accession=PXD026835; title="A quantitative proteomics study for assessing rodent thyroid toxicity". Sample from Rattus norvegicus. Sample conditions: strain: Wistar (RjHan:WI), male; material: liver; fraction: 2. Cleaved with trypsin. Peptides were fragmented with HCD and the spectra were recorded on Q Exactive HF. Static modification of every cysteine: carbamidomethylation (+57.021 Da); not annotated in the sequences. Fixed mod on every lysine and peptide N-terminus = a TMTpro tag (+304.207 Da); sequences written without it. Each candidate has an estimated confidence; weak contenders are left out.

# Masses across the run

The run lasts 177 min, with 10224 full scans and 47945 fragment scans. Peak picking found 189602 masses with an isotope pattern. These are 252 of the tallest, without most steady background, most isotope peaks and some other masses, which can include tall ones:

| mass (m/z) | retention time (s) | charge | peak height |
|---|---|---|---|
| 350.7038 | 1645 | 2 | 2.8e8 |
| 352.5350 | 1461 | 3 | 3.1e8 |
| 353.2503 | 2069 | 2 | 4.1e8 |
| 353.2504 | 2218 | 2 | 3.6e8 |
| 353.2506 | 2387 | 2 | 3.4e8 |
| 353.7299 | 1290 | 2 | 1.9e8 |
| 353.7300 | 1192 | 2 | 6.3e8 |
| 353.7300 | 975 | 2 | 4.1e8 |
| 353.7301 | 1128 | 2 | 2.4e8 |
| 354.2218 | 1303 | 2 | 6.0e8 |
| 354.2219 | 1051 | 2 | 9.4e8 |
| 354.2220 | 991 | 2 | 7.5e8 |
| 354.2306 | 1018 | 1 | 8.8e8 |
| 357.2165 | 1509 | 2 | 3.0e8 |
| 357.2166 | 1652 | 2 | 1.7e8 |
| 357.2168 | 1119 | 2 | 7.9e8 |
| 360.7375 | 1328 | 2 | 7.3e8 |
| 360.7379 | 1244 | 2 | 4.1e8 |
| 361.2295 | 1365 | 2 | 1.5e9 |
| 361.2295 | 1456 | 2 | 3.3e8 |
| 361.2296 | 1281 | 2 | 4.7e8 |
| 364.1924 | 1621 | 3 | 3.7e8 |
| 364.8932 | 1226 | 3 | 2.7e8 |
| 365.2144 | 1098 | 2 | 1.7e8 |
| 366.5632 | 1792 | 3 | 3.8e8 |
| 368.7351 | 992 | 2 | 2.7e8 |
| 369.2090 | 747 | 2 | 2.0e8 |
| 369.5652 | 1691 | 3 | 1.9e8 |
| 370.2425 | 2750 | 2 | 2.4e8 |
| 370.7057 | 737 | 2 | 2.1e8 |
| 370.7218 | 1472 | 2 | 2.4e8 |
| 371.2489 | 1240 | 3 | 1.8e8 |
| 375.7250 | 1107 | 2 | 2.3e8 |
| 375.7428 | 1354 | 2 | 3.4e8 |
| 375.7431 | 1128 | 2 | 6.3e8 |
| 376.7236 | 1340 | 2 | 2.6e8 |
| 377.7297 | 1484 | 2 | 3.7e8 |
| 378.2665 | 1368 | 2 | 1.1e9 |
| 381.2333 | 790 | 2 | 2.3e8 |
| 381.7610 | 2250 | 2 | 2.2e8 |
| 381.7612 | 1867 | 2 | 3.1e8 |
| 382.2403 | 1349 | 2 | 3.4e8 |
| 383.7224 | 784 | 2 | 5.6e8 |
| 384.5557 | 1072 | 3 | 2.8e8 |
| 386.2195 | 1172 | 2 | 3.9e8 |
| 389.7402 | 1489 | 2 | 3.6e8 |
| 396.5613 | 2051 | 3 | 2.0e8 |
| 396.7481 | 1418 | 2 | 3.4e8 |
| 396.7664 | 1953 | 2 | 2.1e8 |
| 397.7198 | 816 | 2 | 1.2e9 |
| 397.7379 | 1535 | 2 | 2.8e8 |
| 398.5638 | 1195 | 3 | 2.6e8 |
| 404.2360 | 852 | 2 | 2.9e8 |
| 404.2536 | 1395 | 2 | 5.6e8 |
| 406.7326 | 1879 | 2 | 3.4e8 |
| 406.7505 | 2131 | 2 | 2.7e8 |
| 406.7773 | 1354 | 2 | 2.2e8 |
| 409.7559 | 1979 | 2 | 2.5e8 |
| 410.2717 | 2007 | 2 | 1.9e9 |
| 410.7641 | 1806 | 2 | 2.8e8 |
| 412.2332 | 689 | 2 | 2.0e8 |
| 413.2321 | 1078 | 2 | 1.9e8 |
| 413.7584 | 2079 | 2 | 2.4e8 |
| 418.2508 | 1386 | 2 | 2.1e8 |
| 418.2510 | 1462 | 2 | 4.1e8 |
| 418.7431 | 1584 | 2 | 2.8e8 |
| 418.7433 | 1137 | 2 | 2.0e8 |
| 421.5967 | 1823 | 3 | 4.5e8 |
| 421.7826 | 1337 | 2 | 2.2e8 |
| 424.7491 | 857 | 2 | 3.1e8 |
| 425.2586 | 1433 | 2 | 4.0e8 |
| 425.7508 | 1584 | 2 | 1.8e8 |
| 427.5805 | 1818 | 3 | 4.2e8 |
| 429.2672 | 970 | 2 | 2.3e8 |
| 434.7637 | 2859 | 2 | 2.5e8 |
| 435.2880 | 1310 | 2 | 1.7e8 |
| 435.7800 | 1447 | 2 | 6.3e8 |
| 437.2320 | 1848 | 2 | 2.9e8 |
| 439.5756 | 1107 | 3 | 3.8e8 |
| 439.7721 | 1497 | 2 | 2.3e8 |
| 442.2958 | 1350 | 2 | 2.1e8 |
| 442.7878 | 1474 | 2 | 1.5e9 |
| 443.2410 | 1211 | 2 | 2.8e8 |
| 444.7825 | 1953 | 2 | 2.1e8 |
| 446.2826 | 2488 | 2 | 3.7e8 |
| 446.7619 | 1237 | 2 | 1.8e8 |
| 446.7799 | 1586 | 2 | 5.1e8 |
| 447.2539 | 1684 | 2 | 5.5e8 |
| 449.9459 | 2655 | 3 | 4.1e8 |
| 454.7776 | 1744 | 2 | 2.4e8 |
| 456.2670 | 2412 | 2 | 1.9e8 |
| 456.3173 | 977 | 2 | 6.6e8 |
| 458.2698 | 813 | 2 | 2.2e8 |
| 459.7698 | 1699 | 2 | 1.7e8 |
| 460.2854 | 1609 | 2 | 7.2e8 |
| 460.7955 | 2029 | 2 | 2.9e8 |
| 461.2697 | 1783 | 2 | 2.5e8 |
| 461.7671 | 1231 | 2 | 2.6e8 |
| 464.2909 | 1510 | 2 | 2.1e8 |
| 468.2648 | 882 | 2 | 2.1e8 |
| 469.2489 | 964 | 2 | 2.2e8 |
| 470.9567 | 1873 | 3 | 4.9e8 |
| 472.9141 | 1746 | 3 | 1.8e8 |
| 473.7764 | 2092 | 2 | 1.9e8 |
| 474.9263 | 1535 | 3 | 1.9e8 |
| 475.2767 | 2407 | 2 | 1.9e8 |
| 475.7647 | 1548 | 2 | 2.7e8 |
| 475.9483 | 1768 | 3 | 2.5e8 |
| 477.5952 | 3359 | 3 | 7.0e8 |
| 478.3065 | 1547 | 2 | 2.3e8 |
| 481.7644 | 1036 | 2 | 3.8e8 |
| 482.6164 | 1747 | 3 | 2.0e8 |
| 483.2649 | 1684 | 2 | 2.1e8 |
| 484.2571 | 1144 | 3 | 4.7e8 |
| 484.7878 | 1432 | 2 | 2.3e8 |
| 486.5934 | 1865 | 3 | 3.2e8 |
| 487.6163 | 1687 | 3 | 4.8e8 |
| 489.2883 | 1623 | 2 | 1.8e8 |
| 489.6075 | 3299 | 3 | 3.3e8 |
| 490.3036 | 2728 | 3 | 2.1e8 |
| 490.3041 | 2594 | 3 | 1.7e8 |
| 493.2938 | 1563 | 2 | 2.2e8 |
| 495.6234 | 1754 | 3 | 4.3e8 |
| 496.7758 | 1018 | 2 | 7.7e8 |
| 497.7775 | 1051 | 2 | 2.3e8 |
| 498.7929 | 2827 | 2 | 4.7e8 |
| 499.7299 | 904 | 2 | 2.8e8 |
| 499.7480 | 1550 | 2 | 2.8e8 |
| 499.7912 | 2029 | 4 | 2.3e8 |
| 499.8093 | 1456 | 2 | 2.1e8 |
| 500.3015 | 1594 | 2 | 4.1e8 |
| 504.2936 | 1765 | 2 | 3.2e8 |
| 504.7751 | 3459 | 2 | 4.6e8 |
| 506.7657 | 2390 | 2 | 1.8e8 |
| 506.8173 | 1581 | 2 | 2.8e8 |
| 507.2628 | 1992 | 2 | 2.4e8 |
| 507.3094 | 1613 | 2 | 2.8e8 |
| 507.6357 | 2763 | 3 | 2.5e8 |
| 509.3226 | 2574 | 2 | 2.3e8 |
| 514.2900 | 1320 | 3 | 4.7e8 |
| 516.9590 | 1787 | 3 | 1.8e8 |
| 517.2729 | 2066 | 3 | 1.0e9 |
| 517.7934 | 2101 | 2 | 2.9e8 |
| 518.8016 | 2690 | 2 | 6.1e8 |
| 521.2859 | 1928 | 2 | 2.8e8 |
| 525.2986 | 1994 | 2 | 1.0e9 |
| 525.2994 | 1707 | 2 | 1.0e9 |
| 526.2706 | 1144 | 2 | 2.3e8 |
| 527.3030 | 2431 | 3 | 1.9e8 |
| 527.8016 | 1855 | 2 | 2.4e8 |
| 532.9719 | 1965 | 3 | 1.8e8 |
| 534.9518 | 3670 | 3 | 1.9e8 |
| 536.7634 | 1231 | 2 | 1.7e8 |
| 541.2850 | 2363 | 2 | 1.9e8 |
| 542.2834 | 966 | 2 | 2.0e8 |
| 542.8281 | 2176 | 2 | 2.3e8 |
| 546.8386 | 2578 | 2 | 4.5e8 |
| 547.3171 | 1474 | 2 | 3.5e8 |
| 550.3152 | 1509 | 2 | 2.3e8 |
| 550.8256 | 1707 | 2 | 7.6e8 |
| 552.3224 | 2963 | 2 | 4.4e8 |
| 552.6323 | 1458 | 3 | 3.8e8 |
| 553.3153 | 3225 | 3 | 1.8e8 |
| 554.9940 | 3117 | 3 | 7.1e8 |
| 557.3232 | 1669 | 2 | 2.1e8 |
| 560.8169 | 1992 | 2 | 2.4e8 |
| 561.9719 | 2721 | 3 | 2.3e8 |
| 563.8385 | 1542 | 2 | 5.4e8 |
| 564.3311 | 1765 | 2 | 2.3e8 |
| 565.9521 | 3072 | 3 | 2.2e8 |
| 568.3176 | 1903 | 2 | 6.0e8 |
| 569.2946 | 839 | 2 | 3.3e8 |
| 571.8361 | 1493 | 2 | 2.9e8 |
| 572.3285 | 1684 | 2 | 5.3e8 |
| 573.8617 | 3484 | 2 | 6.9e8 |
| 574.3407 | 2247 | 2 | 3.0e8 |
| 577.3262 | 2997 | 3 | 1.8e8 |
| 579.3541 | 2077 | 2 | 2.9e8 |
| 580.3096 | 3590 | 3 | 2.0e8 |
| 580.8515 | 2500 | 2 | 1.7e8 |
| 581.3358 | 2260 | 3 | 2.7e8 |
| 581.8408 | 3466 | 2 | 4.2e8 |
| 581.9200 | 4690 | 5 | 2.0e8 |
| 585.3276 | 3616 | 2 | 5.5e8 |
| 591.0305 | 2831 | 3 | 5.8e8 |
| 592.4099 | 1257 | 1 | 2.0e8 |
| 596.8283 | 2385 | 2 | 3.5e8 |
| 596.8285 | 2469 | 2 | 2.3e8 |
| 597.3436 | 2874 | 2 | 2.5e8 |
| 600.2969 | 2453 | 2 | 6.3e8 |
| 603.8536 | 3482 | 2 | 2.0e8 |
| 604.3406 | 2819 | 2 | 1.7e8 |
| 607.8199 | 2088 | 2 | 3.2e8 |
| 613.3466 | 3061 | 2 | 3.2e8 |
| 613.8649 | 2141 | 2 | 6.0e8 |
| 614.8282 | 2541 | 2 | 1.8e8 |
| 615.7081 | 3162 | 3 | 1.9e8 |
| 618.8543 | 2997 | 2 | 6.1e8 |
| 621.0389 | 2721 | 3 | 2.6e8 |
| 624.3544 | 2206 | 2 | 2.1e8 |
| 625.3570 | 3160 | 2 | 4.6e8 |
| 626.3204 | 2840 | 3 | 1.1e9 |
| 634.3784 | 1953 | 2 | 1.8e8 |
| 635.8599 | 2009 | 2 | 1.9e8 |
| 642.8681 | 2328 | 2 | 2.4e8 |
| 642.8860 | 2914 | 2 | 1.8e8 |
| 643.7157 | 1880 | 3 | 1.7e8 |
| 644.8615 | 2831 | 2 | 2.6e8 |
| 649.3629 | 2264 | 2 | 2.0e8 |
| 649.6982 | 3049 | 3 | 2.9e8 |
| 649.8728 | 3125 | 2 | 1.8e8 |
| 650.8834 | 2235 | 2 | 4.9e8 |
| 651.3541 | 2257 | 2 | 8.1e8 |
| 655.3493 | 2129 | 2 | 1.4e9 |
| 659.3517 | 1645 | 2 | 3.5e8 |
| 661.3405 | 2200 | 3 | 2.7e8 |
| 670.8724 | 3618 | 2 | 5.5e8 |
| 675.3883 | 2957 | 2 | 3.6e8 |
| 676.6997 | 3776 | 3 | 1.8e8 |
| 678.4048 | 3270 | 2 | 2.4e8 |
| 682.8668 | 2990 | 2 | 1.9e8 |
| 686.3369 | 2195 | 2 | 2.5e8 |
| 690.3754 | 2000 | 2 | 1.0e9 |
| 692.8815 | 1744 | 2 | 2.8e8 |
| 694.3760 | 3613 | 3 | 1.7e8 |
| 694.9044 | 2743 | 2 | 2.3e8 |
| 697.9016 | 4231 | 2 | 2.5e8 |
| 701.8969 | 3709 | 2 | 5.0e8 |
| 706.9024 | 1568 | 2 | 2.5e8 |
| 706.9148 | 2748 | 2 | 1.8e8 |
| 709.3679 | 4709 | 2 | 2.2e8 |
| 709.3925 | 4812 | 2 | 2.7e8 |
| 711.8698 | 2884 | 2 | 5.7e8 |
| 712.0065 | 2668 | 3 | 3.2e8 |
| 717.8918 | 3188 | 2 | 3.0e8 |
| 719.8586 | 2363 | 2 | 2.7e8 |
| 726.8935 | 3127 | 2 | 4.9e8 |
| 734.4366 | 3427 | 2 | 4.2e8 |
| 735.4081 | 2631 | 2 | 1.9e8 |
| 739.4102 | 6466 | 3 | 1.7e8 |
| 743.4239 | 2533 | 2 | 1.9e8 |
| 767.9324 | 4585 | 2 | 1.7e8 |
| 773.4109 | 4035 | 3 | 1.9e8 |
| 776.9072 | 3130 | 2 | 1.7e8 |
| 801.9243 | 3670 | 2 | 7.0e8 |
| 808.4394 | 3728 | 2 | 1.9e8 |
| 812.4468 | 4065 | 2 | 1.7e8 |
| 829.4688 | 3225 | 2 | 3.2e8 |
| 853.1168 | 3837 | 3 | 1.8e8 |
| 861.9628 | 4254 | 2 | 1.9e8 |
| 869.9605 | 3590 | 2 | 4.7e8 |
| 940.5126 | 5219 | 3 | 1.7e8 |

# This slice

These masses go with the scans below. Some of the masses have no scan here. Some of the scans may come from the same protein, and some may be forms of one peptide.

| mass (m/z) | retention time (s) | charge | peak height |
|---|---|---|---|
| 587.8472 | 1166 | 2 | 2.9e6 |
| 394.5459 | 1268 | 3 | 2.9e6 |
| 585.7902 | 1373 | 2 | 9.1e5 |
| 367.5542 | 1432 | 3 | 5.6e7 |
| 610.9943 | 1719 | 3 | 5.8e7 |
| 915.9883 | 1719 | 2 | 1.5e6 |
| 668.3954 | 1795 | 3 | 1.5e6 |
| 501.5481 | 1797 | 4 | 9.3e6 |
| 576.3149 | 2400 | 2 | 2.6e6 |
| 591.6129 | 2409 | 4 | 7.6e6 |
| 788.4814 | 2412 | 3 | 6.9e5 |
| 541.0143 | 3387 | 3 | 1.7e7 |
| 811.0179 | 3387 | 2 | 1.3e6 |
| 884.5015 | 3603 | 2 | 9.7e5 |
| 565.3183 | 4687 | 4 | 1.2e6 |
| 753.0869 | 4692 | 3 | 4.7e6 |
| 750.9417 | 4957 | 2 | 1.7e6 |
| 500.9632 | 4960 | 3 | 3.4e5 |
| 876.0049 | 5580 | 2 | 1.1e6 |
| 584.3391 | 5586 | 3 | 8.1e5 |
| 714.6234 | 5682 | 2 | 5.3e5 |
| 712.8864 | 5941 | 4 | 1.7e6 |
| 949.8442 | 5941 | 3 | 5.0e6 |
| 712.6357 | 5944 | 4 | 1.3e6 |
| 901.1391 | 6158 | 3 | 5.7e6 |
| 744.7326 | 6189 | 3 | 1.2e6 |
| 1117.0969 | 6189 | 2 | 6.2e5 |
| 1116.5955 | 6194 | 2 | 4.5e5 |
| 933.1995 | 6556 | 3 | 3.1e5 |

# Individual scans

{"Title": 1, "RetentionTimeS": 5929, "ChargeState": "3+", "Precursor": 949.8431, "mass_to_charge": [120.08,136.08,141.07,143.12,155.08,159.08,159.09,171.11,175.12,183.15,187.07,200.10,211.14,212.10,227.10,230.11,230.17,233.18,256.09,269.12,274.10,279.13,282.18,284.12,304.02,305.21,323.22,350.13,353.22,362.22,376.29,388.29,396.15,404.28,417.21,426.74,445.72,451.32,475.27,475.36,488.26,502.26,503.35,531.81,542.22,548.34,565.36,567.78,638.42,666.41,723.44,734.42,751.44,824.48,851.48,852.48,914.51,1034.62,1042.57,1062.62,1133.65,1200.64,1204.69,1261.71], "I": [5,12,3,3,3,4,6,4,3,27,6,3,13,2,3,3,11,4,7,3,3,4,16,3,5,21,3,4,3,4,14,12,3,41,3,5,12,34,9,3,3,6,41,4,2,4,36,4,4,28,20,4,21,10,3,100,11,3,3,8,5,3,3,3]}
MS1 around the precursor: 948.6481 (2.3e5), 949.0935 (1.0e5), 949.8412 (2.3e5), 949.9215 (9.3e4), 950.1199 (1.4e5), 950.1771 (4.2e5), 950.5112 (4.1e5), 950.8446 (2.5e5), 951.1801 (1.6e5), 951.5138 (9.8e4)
Peptide call: VVYGEPIAAGLGTDGTQYWNK (prob. 0.99)
Explained peaks: 136.08 is imm. Y | 141.07 is int. GT-H2O | 143.12 is int. GL-CO | 159.08 is int. GT | 159.09 is imm. W | 171.11 is int. GL | 183.15 is int. PI-CO | 187.07 is int. GE | 200.10 is int. AAG | 211.14 is int. PI | 212.10 is int. TQ-H2O | 227.10 is int. EP | 230.11 is int. TQ | 256.09 is int. GTD-H2O | 274.10 is int. GTD | 282.18 is int. PIA | 284.12 is int. GEP | 305.21 is intact tag | 350.13 is int. YGE | 353.22 is int. PIAA | 376.29 is a1 | 404.28 is b1 | 451.32 is y1 | 475.36 is a2 | 503.35 is b2 | 548.34 is y2-NH3 | 565.36 is y2 | 638.42 is a3 | 666.41 is b3 | 723.44 is b4 | 734.42 is y3-NH3 | 751.44 is y3 | 824.48 is a5 | 852.48 is b5 | 914.51 is y4 | 1034.62 is a7 | 1042.57 is y5 | 1062.62 is b7 | 1133.65 is b8 | 1200.64 is y7 | 1204.69 is b9 | 1261.71 is b10

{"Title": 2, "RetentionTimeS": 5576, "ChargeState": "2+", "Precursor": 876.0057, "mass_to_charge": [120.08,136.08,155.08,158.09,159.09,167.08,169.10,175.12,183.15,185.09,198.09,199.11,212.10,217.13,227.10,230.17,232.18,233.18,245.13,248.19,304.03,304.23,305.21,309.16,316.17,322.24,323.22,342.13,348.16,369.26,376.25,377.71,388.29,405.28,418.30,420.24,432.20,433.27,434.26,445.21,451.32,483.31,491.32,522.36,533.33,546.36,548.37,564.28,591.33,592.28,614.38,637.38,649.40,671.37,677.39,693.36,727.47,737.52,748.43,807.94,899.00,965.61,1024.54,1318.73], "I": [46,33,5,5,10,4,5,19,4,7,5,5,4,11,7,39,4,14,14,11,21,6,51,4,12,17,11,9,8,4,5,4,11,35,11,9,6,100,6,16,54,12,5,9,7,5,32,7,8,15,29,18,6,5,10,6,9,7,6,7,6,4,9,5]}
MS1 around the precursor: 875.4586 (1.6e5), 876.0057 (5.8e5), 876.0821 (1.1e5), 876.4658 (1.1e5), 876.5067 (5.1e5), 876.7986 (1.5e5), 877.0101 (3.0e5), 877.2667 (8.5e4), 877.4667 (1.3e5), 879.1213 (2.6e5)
Peptide call: QPFAEFIYK (prob. 0.99)
Explained peaks: 120.08 is imm. F | 136.08 is imm. Y | 305.21 is intact tag | 316.17 is int. PFA | 348.16 is int. FAE | 405.28 is a1 | 433.27 is b1 | 445.21 is int. PFAE | 451.32 is y1 | 592.28 is int. PFAEF | 614.38 is y2 | 649.40 is a3 | 677.39 is b3 | 727.47 is y3 | 748.43 is b4 | 1024.54 is b6 | 1318.73 is y8

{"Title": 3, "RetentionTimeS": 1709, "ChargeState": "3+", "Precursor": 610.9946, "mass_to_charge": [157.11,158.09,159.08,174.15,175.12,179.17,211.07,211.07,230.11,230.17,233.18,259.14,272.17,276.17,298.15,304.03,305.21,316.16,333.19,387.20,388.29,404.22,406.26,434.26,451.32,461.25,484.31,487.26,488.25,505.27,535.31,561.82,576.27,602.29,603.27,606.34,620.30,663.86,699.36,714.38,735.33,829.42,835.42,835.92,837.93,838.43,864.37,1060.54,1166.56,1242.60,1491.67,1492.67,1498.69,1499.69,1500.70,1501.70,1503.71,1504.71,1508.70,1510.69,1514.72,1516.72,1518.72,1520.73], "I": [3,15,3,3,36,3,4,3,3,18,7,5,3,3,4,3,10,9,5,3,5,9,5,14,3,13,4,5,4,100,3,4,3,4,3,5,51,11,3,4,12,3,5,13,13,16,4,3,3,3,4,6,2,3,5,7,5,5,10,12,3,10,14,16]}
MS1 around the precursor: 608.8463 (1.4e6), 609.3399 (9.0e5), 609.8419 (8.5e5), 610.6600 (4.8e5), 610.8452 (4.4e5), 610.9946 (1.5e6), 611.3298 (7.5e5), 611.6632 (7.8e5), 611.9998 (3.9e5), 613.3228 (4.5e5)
Peptide call: ETKEDDTAGTR (prob. 0.99)
Explained peaks: 157.11 is y1-H2O | 158.09 is y1-NH3 | 159.08 is int. GT | 175.12 is y1 | 230.11 is int. TAG | 259.14 is y2-NH3 | 276.17 is y2 | 305.21 is intact tag | 316.16 is y3-NH3 | 333.19 is y3 | 387.20 is y4-NH3 | 404.22 is y4 | 406.26 is a1 | 434.26 is b1 | 484.31 is b3^2+ | 487.26 is y5-H2O | 488.25 is y5-NH3 | 505.27 is y5 | 535.31 is b2 | 602.29 is y6-H2O | 603.27 is y6-NH3 | 606.34 is b5^2+ | 620.30 is y6 | 663.86 is b6^2+ | 699.36 is y10^2+ | 714.38 is b7^2+ | 735.33 is y7 | 864.37 is y8

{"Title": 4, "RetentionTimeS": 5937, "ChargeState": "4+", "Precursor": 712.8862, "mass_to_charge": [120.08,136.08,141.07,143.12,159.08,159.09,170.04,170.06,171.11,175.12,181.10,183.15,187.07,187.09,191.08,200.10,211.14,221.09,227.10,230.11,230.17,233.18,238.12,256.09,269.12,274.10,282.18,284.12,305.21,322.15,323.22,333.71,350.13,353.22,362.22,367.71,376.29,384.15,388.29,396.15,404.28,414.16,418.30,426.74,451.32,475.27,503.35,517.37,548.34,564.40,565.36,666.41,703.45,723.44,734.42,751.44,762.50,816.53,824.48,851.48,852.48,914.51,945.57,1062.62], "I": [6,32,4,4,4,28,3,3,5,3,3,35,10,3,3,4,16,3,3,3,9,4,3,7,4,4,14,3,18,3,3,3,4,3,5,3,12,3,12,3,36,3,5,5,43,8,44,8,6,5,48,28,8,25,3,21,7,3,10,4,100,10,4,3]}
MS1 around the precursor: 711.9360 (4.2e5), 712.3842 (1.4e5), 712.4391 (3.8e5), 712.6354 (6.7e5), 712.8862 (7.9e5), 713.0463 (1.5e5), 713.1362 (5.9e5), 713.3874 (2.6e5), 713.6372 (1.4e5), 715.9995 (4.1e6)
Peptide call: VVYGEPIAAGLGTDGTQYWNK as its M+1 isotope (prob. 0.99)
Explained peaks: 136.08 is imm. Y | 141.07 is int. GT-H2O | 143.12 is int. GL-CO | 159.08 is int. GT | 159.09 is imm. W | 171.11 is int. GL | 183.15 is int. PI-CO | 187.07 is int. GE | 200.10 is int. AAG | 211.14 is int. PI | 221.09 is int. YG | 227.10 is int. EP | 230.11 is int. TQ | 256.09 is int. GTD-H2O | 274.10 is int. GTD | 282.18 is int. PIA | 284.12 is int. GEP | 305.21 is intact tag | 350.13 is int. YGE | 353.22 is int. PIAA | 367.71 is y3-NH3^2+ | 376.29 is a1 | 404.28 is b1 | 451.32 is y1 | 503.35 is b2 | 548.34 is y2-NH3 | 565.36 is y2 | 666.41 is b3 | 723.44 is b4 | 734.42 is y3-NH3 | 751.44 is y3 | 824.48 is a5 | 852.48 is b5 | 914.51 is y4 | 1062.62 is b7

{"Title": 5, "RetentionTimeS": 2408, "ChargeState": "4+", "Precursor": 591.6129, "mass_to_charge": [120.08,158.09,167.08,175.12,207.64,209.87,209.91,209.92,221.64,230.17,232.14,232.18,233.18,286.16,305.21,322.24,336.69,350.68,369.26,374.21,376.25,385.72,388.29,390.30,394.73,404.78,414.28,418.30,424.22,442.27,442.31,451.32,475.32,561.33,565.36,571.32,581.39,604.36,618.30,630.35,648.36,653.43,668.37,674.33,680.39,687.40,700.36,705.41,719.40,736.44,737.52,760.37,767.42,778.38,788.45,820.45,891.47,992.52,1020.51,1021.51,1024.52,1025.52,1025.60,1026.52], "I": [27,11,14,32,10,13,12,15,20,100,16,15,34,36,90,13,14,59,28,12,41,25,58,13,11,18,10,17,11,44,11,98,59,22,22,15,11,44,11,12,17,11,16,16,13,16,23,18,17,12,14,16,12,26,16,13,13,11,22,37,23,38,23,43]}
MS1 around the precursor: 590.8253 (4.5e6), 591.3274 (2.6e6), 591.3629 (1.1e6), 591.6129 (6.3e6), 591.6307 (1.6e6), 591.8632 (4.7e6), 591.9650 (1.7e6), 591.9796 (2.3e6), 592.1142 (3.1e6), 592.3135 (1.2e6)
Peptide call: KAPTTEEDKK (prob. 0.90)
Explained peaks: 305.21 is intact tag | 369.26 is b1^2+ | 404.78 is b2^2+ | 442.31 is y2^2+ | 451.32 is y1 | 737.52 is b1

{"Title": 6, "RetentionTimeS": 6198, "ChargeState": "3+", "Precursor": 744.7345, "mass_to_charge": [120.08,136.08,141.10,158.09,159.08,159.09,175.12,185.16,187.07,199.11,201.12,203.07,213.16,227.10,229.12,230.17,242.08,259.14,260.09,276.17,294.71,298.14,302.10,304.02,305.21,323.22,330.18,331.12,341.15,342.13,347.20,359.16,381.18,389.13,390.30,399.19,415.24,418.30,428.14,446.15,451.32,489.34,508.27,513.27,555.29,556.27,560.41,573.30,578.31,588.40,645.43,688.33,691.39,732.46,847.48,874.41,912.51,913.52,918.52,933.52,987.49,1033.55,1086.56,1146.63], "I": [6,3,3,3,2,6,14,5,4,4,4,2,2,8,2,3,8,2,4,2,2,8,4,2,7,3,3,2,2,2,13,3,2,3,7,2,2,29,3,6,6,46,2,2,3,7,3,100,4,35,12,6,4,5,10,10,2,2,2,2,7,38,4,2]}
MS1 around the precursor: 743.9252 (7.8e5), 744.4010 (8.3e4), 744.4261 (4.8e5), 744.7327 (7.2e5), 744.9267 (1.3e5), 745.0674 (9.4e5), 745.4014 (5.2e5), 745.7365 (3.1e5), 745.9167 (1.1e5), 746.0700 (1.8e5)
Peptide call: IAVGSDADIVIWDPEATR (prob. 0.99)
Explained peaks: 158.09 is y1-NH3 | 159.08 is int. DA-CO | 159.09 is imm. W | 175.12 is y1 | 185.16 is int. IV-CO | 187.07 is int. DA | 199.11 is int. PE-CO | 201.12 is int. DI-CO | 203.07 is int. SD | 213.16 is int. IV | 227.10 is int. PE | 229.12 is int. DI | 242.08 is int. GSD-H2O | 259.14 is y2-NH3 | 260.09 is int. GSD | 276.17 is y2 | 298.14 is int. PEA | 302.10 is int. DAD | 305.21 is intact tag | 330.18 is y3-NH3 | 331.12 is int. GSDA | 342.13 is int. DPE | 347.20 is y3 | 359.16 is int. VGSD | 389.13 is int. SDAD | 390.30 is a1 | 399.19 is int. PEAT | 418.30 is b1 | 489.34 is b2 | 555.29 is y5-H2O | 556.27 is y5-NH3 | 560.41 is a3 | 573.30 is y5 | 588.40 is b3 | 645.43 is b4 | 688.33 is y6 | 732.46 is b5 | 847.48 is b6 | 874.41 is y7 | 918.52 is b7 | 987.49 is y8 | 1033.55 is b8 | 1086.56 is y9 | 1146.63 is b9

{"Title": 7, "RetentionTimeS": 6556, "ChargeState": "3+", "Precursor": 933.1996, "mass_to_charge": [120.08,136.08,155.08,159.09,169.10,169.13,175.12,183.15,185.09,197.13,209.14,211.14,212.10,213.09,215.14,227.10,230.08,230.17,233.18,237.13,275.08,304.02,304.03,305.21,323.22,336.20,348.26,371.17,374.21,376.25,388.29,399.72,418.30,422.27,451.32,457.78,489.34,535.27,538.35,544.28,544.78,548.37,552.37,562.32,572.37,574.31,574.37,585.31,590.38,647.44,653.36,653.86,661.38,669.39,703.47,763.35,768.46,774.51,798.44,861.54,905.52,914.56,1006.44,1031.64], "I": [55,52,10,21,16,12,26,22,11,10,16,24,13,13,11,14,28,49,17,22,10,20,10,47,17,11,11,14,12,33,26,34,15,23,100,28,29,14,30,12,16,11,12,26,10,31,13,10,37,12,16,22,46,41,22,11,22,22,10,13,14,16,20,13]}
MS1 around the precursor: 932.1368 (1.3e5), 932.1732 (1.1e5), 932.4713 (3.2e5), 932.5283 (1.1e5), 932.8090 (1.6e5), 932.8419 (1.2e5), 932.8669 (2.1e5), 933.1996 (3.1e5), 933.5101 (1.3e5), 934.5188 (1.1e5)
Peptide call: AITIASAVNCPLYIVHVMSK as its M+2 isotope (prob. 0.99)
Explained peaks: 136.08 is imm. Y | 305.21 is intact tag | 336.20 is int. VHV | 348.26 is a1 | 371.17 is int. CPL | 374.21 is int. PLY | 376.25 is b1 | 451.32 is y1 | 489.34 is b2 | 538.35 is y2 | 572.37 is b3-H2O | 590.38 is b3 | 669.39 is y3 | 703.47 is b4 | 768.46 is y4 | 774.51 is b5 | 861.54 is b6 | 905.52 is y5 | 914.56 is b7-H2O | 1031.64 is b8

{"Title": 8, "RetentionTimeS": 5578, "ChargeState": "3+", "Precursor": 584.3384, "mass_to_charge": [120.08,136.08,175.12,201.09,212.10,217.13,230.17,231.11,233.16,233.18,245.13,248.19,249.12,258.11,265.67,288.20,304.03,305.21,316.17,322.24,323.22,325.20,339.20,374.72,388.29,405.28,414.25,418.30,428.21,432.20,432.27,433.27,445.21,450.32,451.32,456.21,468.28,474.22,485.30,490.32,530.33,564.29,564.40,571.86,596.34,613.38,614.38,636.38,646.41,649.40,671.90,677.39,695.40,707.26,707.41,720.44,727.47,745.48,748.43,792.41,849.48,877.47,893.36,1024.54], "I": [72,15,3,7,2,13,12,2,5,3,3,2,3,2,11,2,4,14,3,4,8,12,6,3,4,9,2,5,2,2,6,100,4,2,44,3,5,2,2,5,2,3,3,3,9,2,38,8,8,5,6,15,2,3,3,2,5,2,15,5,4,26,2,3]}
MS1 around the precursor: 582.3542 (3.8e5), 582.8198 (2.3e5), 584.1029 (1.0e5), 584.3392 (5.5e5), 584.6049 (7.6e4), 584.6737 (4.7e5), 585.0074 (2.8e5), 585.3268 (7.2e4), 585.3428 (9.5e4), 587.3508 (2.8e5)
The same neutral mass as scan 2, at another charge and at about the same time. Recurring here: scan 2's b1, b3, b4, b6, y1, y2 and y3.
Peptide call: QPFAEFIYK (prob. 0.99)
Explained peaks: 120.08 is imm. F | 136.08 is imm. Y | 201.09 is int. AE | 217.13 is int. PF-CO | 245.13 is int. PF | 305.21 is intact tag | 316.17 is int. PFA | 405.28 is a1 | 433.27 is b1 | 445.21 is int. PFAE | 451.32 is y1 | 530.33 is b2 | 614.38 is y2 | 649.40 is a3 | 677.39 is b3 | 720.44 is a4 | 727.47 is y3 | 748.43 is b4 | 849.48 is a5 | 877.47 is b5 | 1024.54 is b6

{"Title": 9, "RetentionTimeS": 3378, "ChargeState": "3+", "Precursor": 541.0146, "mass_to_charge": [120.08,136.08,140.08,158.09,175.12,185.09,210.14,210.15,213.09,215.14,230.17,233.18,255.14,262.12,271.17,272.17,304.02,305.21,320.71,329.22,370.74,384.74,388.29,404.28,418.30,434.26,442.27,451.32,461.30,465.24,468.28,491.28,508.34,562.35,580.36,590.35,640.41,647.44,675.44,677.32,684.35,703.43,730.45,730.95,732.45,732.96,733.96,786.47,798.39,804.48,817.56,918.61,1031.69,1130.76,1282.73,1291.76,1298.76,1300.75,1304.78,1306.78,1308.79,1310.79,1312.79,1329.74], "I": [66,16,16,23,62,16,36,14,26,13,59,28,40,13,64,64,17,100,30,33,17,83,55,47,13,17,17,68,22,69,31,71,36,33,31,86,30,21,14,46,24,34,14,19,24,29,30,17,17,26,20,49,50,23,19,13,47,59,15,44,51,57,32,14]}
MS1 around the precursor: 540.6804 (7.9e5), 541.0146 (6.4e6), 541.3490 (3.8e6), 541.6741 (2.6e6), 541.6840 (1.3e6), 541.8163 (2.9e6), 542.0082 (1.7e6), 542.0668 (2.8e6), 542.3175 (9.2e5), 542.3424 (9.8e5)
Peptide call: GEVITLKPR (prob. 0.99)
Explained peaks: 158.09 is y1-NH3 | 175.12 is y1 | 255.14 is y2-NH3 | 272.17 is y2 | 305.21 is intact tag | 491.28 is b2 | 562.35 is a3 | 590.35 is b3 | 647.44 is int. TLK | 675.44 is b7^2+ | 703.43 is b4 | 786.47 is b5-H2O | 804.48 is b5 | 817.56 is y4 | 918.61 is y5 | 1031.69 is y6 | 1130.76 is y7

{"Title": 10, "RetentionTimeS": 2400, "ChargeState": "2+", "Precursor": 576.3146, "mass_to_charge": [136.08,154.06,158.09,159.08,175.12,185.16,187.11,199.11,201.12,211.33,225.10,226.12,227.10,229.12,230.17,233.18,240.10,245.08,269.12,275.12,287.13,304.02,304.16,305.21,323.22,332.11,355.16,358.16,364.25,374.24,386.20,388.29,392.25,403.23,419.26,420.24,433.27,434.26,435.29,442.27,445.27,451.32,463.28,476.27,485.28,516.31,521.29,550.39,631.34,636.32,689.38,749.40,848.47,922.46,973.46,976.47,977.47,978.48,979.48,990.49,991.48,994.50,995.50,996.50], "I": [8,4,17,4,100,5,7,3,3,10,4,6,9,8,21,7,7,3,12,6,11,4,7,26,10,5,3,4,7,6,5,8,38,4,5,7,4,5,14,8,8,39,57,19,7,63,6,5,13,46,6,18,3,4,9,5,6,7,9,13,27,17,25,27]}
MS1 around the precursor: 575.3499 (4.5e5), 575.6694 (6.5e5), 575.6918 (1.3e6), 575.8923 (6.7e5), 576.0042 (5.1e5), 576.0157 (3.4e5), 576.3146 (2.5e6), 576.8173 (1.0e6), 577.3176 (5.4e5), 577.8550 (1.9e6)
Peptide call: SEDLVER (prob. 0.99)
Explained peaks: 158.09 is y1-NH3 | 175.12 is y1 | 287.13 is y2-NH3 | 304.16 is y2 | 305.21 is intact tag | 358.16 is int. EDL | 364.25 is a1 | 386.20 is y3-NH3 | 392.25 is b1 | 403.23 is y3 | 516.31 is y4 | 521.29 is b2 | 631.34 is y5 | 636.32 is b3 | 749.40 is b4 | 848.47 is b5

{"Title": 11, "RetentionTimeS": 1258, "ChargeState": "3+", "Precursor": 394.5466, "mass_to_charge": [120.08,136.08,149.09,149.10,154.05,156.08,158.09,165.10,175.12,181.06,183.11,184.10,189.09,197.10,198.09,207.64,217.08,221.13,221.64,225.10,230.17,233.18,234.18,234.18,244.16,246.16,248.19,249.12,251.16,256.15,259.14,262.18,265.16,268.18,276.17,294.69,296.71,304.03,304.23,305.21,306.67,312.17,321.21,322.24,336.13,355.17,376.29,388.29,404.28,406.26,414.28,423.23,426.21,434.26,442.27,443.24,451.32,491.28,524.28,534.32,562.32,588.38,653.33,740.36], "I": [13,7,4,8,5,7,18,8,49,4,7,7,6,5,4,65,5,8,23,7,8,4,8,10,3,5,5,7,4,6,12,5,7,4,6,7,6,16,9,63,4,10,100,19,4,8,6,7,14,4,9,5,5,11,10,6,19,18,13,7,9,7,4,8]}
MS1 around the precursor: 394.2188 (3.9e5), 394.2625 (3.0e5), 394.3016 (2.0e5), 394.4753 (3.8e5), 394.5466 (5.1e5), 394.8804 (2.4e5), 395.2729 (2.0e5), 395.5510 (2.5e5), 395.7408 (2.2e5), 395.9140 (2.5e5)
Peptide call: HSETFTR (prob. 0.99)
Explained peaks: 120.08 is imm. F | 158.09 is y1-NH3 | 175.12 is y1 | 221.64 is b1^2+ | 256.15 is b2-H2O^2+ | 259.14 is y2-NH3 | 265.16 is b2^2+ | 276.17 is y2 | 305.21 is intact tag | 414.28 is a1 | 423.23 is y3 | 442.27 is b1 | 524.28 is y4 | 653.33 is y5 | 740.36 is y6

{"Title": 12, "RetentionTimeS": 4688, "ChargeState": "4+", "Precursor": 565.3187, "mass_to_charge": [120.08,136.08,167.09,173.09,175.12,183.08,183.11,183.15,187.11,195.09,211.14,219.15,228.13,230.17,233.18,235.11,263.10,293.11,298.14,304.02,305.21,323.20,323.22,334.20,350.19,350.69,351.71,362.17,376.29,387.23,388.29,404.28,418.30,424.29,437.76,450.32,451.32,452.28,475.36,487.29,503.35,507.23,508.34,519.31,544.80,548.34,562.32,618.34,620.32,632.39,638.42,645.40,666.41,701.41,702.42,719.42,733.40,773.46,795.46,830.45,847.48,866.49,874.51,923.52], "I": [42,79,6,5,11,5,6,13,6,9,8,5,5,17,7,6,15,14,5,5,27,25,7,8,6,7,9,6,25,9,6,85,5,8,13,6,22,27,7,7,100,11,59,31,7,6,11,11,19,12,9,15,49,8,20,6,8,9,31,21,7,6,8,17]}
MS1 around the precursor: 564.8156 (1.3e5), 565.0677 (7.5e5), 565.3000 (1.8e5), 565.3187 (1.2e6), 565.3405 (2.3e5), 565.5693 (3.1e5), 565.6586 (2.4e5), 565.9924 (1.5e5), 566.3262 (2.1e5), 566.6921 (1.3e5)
Peptide call: VVYEAGVFDVTAGHGK as its M+1 isotope (prob. 0.99)
Explained peaks: 120.08 is imm. F | 136.08 is imm. Y | 167.09 is int. GH-CO | 173.09 is int. TA | 195.09 is int. GH | 228.13 is int. AGV | 235.11 is int. FD-CO | 263.10 is int. FD | 293.11 is int. YE | 305.21 is intact tag | 323.20 is y3^2+ | 351.71 is y4^2+ | 362.17 is int. VFD | 376.29 is a1 | 387.23 is y5^2+ | 404.28 is b1 | 437.76 is y6^2+ | 451.32 is y1 | 475.36 is a2 | 487.29 is y7^2+ | 503.35 is b2 | 508.34 is y2 | 544.80 is y8^2+ | 618.34 is y9^2+ | 638.42 is a3 | 645.40 is y3 | 666.41 is b3 | 702.42 is y4 | 773.46 is y5 | 795.46 is b4 | 866.49 is b5 | 874.51 is y6 | 923.52 is b6

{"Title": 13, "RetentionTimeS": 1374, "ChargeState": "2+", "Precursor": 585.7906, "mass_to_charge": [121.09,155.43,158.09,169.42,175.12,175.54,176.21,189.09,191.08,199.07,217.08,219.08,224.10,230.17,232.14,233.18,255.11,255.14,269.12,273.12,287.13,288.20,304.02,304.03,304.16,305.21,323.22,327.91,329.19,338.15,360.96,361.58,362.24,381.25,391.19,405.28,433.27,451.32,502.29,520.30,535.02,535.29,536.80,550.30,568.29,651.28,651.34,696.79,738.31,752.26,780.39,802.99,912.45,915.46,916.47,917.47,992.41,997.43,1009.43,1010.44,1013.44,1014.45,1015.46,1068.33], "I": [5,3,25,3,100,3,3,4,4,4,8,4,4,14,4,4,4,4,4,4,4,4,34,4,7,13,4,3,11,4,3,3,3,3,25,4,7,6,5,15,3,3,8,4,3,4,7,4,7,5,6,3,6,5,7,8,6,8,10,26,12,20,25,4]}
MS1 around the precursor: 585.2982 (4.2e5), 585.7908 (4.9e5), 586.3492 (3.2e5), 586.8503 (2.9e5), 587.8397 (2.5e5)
Peptide call: QSMESER (prob. 0.99)
Explained peaks: 158.09 is y1-NH3 | 175.12 is y1 | 287.13 is y2-NH3 | 304.16 is y2 | 305.21 is intact tag | 391.19 is y3 | 405.28 is a1 | 433.27 is b1 | 502.29 is b2-H2O | 520.30 is b2 | 651.28 is y5 | 651.34 is b3 | 738.31 is y6 | 780.39 is b4

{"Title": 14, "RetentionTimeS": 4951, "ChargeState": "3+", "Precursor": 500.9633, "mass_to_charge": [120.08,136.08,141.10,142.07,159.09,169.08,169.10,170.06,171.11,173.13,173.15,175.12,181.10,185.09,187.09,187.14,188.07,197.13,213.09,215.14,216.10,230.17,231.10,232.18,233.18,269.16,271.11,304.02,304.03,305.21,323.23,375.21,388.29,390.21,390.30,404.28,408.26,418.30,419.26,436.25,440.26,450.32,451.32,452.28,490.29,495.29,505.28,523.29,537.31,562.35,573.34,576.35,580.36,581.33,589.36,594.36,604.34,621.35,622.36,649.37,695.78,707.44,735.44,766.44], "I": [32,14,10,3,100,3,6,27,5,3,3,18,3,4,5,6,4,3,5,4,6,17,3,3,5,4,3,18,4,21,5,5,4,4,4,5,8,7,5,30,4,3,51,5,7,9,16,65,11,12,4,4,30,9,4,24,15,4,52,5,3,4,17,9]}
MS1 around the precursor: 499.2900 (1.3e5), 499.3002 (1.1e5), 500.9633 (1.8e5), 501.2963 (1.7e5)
Peptide call: MSVIWEK (prob. 0.99)
Explained peaks: 159.09 is imm. W | 305.21 is intact tag | 375.21 is y3-NH3^2+ | 408.26 is a1 | 436.25 is b1 | 451.32 is y1 | 495.29 is p-NH3^3+ | 505.28 is b2-H2O | 523.29 is b2 | 562.35 is y2-H2O | 580.36 is y2 | 594.36 is a3 | 604.34 is b3-H2O | 622.36 is b3 | 707.44 is a4 | 735.44 is b4 | 766.44 is y3

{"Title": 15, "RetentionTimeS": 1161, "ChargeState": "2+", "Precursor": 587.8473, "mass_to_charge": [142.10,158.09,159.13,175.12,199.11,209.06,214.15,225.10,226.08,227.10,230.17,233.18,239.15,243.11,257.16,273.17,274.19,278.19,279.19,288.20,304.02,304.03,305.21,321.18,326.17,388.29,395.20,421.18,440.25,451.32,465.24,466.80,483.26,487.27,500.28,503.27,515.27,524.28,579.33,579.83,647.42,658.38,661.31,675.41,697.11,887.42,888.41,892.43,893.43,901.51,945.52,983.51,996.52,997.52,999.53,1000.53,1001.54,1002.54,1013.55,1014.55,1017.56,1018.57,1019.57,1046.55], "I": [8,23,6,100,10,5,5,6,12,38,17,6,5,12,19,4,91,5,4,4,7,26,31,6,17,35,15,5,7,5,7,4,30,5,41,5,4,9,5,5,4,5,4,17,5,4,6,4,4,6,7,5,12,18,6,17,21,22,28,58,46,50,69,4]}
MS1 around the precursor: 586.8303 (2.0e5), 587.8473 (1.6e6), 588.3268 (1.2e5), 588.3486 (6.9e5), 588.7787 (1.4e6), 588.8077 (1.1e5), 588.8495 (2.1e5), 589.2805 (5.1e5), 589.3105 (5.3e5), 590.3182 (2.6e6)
Peptide call: not identified

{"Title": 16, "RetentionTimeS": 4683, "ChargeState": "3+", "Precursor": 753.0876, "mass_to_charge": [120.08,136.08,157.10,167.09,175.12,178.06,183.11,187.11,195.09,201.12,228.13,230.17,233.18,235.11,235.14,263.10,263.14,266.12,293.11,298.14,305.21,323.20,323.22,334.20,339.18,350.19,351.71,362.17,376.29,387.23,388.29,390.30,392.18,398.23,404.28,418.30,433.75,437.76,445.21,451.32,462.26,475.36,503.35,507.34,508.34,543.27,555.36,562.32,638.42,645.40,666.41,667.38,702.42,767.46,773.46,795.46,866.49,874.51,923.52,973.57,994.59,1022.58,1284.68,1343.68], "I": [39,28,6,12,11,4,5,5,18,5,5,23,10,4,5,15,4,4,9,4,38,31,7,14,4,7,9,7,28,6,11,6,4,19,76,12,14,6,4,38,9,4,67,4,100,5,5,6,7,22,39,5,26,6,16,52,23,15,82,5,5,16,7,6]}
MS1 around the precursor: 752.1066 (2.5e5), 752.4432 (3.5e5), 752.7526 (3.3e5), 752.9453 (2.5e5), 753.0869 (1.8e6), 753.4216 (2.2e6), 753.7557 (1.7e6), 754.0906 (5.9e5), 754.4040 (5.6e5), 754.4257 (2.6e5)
Peptide call: VVYEAGVFDVTAGHGK (prob. 0.99)
Explained peaks: 120.08 is imm. F | 136.08 is imm. Y | 157.10 is int. GV | 167.09 is int. GH-CO | 183.11 is int. VT-H2O | 195.09 is int. GH | 201.12 is int. VT | 228.13 is int. AGV | 235.11 is int. FD-CO | 235.14 is int. VY-CO | 263.10 is int. FD | 263.14 is int. VY | 266.12 is int. AGH | 293.11 is int. YE | 305.21 is intact tag | 323.20 is y3^2+ | 351.71 is y4^2+ | 362.17 is int. VFD | 376.29 is a1 | 387.23 is y5^2+ | 392.18 is int. VYE | 404.28 is b1 | 437.76 is y6^2+ | 451.32 is y1 | 475.36 is a2 | 503.35 is b2 | 508.34 is y2 | 638.42 is a3 | 645.40 is y3 | 666.41 is b3 | 702.42 is y4 | 767.46 is a4 | 773.46 is y5 | 795.46 is b4 | 866.49 is b5 | 874.51 is y6 | 923.52 is b6 | 973.57 is y7 | 994.59 is a7 | 1022.58 is b7 | 1284.68 is b9

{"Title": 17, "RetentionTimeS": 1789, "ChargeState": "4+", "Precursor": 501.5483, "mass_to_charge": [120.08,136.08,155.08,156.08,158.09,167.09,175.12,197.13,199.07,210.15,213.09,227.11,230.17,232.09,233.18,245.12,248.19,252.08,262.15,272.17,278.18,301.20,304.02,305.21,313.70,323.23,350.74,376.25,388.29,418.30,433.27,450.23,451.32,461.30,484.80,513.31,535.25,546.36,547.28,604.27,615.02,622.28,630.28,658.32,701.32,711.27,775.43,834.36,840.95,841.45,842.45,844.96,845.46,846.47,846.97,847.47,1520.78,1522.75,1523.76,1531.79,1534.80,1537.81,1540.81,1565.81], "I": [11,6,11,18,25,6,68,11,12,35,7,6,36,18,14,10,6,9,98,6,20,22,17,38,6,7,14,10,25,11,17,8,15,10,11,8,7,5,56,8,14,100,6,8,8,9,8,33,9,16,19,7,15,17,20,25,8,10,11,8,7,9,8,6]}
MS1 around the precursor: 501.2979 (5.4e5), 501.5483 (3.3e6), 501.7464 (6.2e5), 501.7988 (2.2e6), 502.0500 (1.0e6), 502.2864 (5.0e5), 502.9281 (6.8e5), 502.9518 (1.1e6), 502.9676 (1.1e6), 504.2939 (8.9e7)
Peptide call: KKPDSSGESR (prob. 0.99)
Explained peaks: 158.09 is y1-NH3 | 175.12 is y1 | 232.09 is int. SSG | 245.12 is y2-NH3 | 262.15 is y2 | 305.21 is intact tag | 461.30 is b4^3+ | 535.25 is y5 | 604.27 is y6-H2O | 622.28 is y6 | 834.36 is y8

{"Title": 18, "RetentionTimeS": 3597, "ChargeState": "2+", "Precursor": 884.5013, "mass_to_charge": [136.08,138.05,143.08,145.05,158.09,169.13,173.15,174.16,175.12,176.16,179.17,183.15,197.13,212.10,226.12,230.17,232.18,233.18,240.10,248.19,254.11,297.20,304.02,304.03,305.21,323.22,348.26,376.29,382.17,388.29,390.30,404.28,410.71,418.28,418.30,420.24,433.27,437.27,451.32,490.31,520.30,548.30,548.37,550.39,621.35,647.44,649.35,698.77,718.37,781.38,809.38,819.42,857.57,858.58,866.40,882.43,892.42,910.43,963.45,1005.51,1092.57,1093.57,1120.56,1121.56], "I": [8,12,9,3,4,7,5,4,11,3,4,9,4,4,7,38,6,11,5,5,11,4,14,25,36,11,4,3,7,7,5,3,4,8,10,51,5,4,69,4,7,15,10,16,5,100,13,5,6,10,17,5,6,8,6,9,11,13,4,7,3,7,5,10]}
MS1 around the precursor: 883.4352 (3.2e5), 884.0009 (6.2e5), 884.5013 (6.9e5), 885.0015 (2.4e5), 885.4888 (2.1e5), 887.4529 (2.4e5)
Peptide call: DQTCTPIPVK as its M+1 isotope (prob. 0.99)
Explained peaks: 169.13 is int. PV-CO | 197.13 is int. PV | 305.21 is intact tag | 420.24 is b1 | 451.32 is y1 | 520.30 is a2 | 548.30 is b2 | 550.39 is y2 | 621.35 is a3 | 647.44 is y3 | 649.35 is b3 | 781.38 is a4 | 809.38 is b4 | 857.57 is y5 | 858.58 is y5 iso1 | 882.43 is a5 | 892.42 is b5-H2O | 910.43 is b5 | 1092.57 is a7 | 1093.57 is a7 iso1 | 1120.56 is b7 | 1121.56 is b7 iso1

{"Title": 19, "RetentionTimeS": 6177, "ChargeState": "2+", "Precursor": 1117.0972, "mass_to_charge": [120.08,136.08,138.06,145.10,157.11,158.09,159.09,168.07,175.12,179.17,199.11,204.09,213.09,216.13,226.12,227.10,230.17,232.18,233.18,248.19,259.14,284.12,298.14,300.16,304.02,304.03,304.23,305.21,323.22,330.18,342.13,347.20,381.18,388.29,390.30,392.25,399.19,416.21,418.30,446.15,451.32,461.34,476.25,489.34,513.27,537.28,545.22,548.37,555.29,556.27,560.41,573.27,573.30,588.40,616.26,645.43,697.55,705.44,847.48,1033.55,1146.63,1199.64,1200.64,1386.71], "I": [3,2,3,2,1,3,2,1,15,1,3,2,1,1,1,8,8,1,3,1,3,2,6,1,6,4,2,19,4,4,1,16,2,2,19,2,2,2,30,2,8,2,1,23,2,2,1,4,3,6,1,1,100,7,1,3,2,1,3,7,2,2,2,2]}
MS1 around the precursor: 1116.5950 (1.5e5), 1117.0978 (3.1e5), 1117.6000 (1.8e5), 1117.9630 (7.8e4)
Peptide call: IAVGSDADIVIWDPEATR as its M+1 isotope (prob. 0.99)
Explained peaks: 157.11 is y1-H2O | 158.09 is y1-NH3 | 159.09 is imm. W | 175.12 is y1 | 199.11 is int. PE-CO | 213.09 is int. DP | 227.10 is int. PE | 259.14 is y2-NH3 | 298.14 is int. PEA | 300.16 is int. ADI | 305.21 is intact tag | 330.18 is y3-NH3 | 342.13 is int. DPE | 347.20 is y3 | 390.30 is a1 | 399.19 is int. PEAT | 418.30 is b1 | 461.34 is a2 | 476.25 is y4 | 489.34 is b2 | 555.29 is y5-H2O | 556.27 is y5-NH3 | 560.41 is a3 | 573.30 is y5 | 588.40 is b3 | 645.43 is b4 | 847.48 is b6 | 1033.55 is b8 | 1146.63 is b9 | 1199.64 is y10 | 1200.64 is y10 iso1

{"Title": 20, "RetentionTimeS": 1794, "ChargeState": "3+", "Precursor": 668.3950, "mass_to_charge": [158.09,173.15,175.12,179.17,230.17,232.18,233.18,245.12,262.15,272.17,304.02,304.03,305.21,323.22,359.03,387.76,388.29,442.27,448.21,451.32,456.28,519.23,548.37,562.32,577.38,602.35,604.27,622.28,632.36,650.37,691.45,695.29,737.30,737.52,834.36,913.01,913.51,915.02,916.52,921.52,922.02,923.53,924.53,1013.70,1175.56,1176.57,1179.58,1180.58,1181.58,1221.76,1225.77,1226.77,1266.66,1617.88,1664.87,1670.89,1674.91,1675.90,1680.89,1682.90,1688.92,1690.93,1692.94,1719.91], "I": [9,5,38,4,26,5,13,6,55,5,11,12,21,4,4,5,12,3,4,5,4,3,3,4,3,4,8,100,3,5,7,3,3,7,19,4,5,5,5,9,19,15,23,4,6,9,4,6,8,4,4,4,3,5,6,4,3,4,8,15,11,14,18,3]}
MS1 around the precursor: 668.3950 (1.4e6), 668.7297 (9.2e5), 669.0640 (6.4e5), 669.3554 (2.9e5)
Same neutral mass as scan 17, at another charge and at about the same time. Recurring here: that scan's y1, y2, y6 and y8.
Peptide call: KKPDSSGESR (prob. 0.99)
Explained peaks: 158.09 is y1-NH3 | 175.12 is y1 | 245.12 is y2-NH3 | 262.15 is y2 | 305.21 is intact tag | 448.21 is y4 | 604.27 is y6-H2O | 622.28 is y6 | 691.45 is b4^2+ | 737.30 is y7 | 737.52 is b1 | 834.36 is y8 | 1266.66 is y9

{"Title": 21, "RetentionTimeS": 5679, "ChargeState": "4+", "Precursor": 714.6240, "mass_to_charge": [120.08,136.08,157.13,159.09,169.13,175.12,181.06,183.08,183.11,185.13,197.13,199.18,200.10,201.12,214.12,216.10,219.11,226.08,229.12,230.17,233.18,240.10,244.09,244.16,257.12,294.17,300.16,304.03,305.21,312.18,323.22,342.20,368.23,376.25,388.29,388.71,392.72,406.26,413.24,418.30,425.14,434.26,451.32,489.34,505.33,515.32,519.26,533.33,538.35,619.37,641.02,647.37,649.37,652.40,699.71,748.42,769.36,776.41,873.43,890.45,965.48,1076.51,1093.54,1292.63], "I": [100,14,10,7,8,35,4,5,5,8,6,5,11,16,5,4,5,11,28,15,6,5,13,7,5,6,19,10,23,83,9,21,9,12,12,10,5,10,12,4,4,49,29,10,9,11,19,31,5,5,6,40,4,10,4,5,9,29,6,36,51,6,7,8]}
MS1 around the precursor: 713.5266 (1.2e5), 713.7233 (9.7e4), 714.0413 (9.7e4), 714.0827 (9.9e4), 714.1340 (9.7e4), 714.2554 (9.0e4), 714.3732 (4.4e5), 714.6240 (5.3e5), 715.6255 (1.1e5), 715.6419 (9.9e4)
Peptide call: EVNENFAIDLIAQQPVNEVDHR as its M+1 isotope (prob. 0.99)
Explained peaks: 120.08 is imm. F | 157.13 is int. AI-CO | 169.13 is int. PV-CO | 175.12 is y1 | 185.13 is int. AI | 197.13 is int. PV | 200.10 is int. AQ | 201.12 is int. ID-CO | 214.12 is int. VN | 216.10 is int. NE-CO | 219.11 is y5^3+ | 226.08 is int. NE-H2O | 229.12 is int. ID | 244.09 is int. NE | 257.12 is y6^3+ | 294.17 is y2-H2O | 300.16 is int. AID | 305.21 is intact tag | 312.18 is y2 | 342.20 is int. IDL | 406.26 is a1 | 413.24 is int. AIDL | 434.26 is b1 | 505.33 is a2 | 515.32 is b2-H2O | 533.33 is b2 | 619.37 is a3 | 647.37 is b3 | 748.42 is a4 | 769.36 is y6 | 776.41 is b4 | 873.43 is b5-NH3 | 890.45 is b5 | 965.48 is y8 | 1076.51 is y9-NH3 | 1093.54 is y9 | 1292.63 is y11

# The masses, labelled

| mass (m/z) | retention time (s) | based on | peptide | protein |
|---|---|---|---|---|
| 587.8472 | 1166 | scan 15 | unlabelled | - |
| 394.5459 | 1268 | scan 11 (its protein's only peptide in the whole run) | HSETFTR | Cops3 (rests on one peptide) |
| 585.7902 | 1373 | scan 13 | QSMESER | Kcmf1 |
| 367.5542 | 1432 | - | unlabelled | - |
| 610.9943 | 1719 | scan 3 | ETKEDDTAGTR | Dpys |
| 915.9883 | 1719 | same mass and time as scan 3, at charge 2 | ETKEDDTAGTR | Dpys |
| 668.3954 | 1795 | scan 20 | KKPDSSGESR | Eif3c |
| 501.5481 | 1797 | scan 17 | KKPDSSGESR | Eif3c |
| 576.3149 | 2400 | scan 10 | SEDLVER | Otulin |
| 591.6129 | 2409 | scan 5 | KAPTTEEDKK | Eif3c |
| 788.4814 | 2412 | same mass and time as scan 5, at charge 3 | KAPTTEEDKK | Eif3c |
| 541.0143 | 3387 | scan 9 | GEVITLKPR | Dpys |
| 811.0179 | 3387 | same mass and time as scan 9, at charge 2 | GEVITLKPR | Dpys |
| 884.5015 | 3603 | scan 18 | DQTCTPIPVK as its M+1 isotope | Dpys |
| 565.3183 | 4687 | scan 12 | VVYEAGVFDVTAGHGK as its M+1 isotope | Dpys |
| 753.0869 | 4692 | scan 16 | VVYEAGVFDVTAGHGK | Dpys |
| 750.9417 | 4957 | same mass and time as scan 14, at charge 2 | MSVIWEK | Dpys |
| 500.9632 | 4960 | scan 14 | MSVIWEK | Dpys |
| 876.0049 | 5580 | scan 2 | QPFAEFIYK | Dpys |
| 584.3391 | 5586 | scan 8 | QPFAEFIYK | Dpys |
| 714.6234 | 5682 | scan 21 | EVNENFAIDLIAQQPVNEVDHR as its M+1 isotope | Ndufs6 |
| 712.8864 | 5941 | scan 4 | VVYGEPIAAGLGTDGTQYWNK as its M+1 isotope | Dpys |
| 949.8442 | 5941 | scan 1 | VVYGEPIAAGLGTDGTQYWNK | Dpys |
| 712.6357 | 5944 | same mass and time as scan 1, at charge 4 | VVYGEPIAAGLGTDGTQYWNK | Dpys |
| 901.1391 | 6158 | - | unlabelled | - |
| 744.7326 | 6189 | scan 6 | IAVGSDADIVIWDPEATR | Dpys |
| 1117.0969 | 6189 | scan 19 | IAVGSDADIVIWDPEATR as its M+1 isotope | Dpys |
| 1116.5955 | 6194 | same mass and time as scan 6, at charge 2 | IAVGSDADIVIWDPEATR | Dpys |
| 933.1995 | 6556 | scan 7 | AITIASAVNCPLYIVHVMSK as its M+2 isotope | Dpys |

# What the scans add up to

- Scans 1, 2, 3, 4, 6, 7, 8, 9, 12, 14, 16, 18 and 19: 9 peptides of Dihydropyrimidinase (Dpys, Q63150). These scans cover residues 233-252, 267-287, 356-362, 395-412, 446-461, 466-474, 480-489 and 495-514 of its 519 residues.
- Scans 5, 17 and 20: 2 peptides of Eukaryotic translation initiation factor 3 subunit C (Eif3c, B5DFC8). These scans cover residues 199-208 and 257-266 of its 911 residues.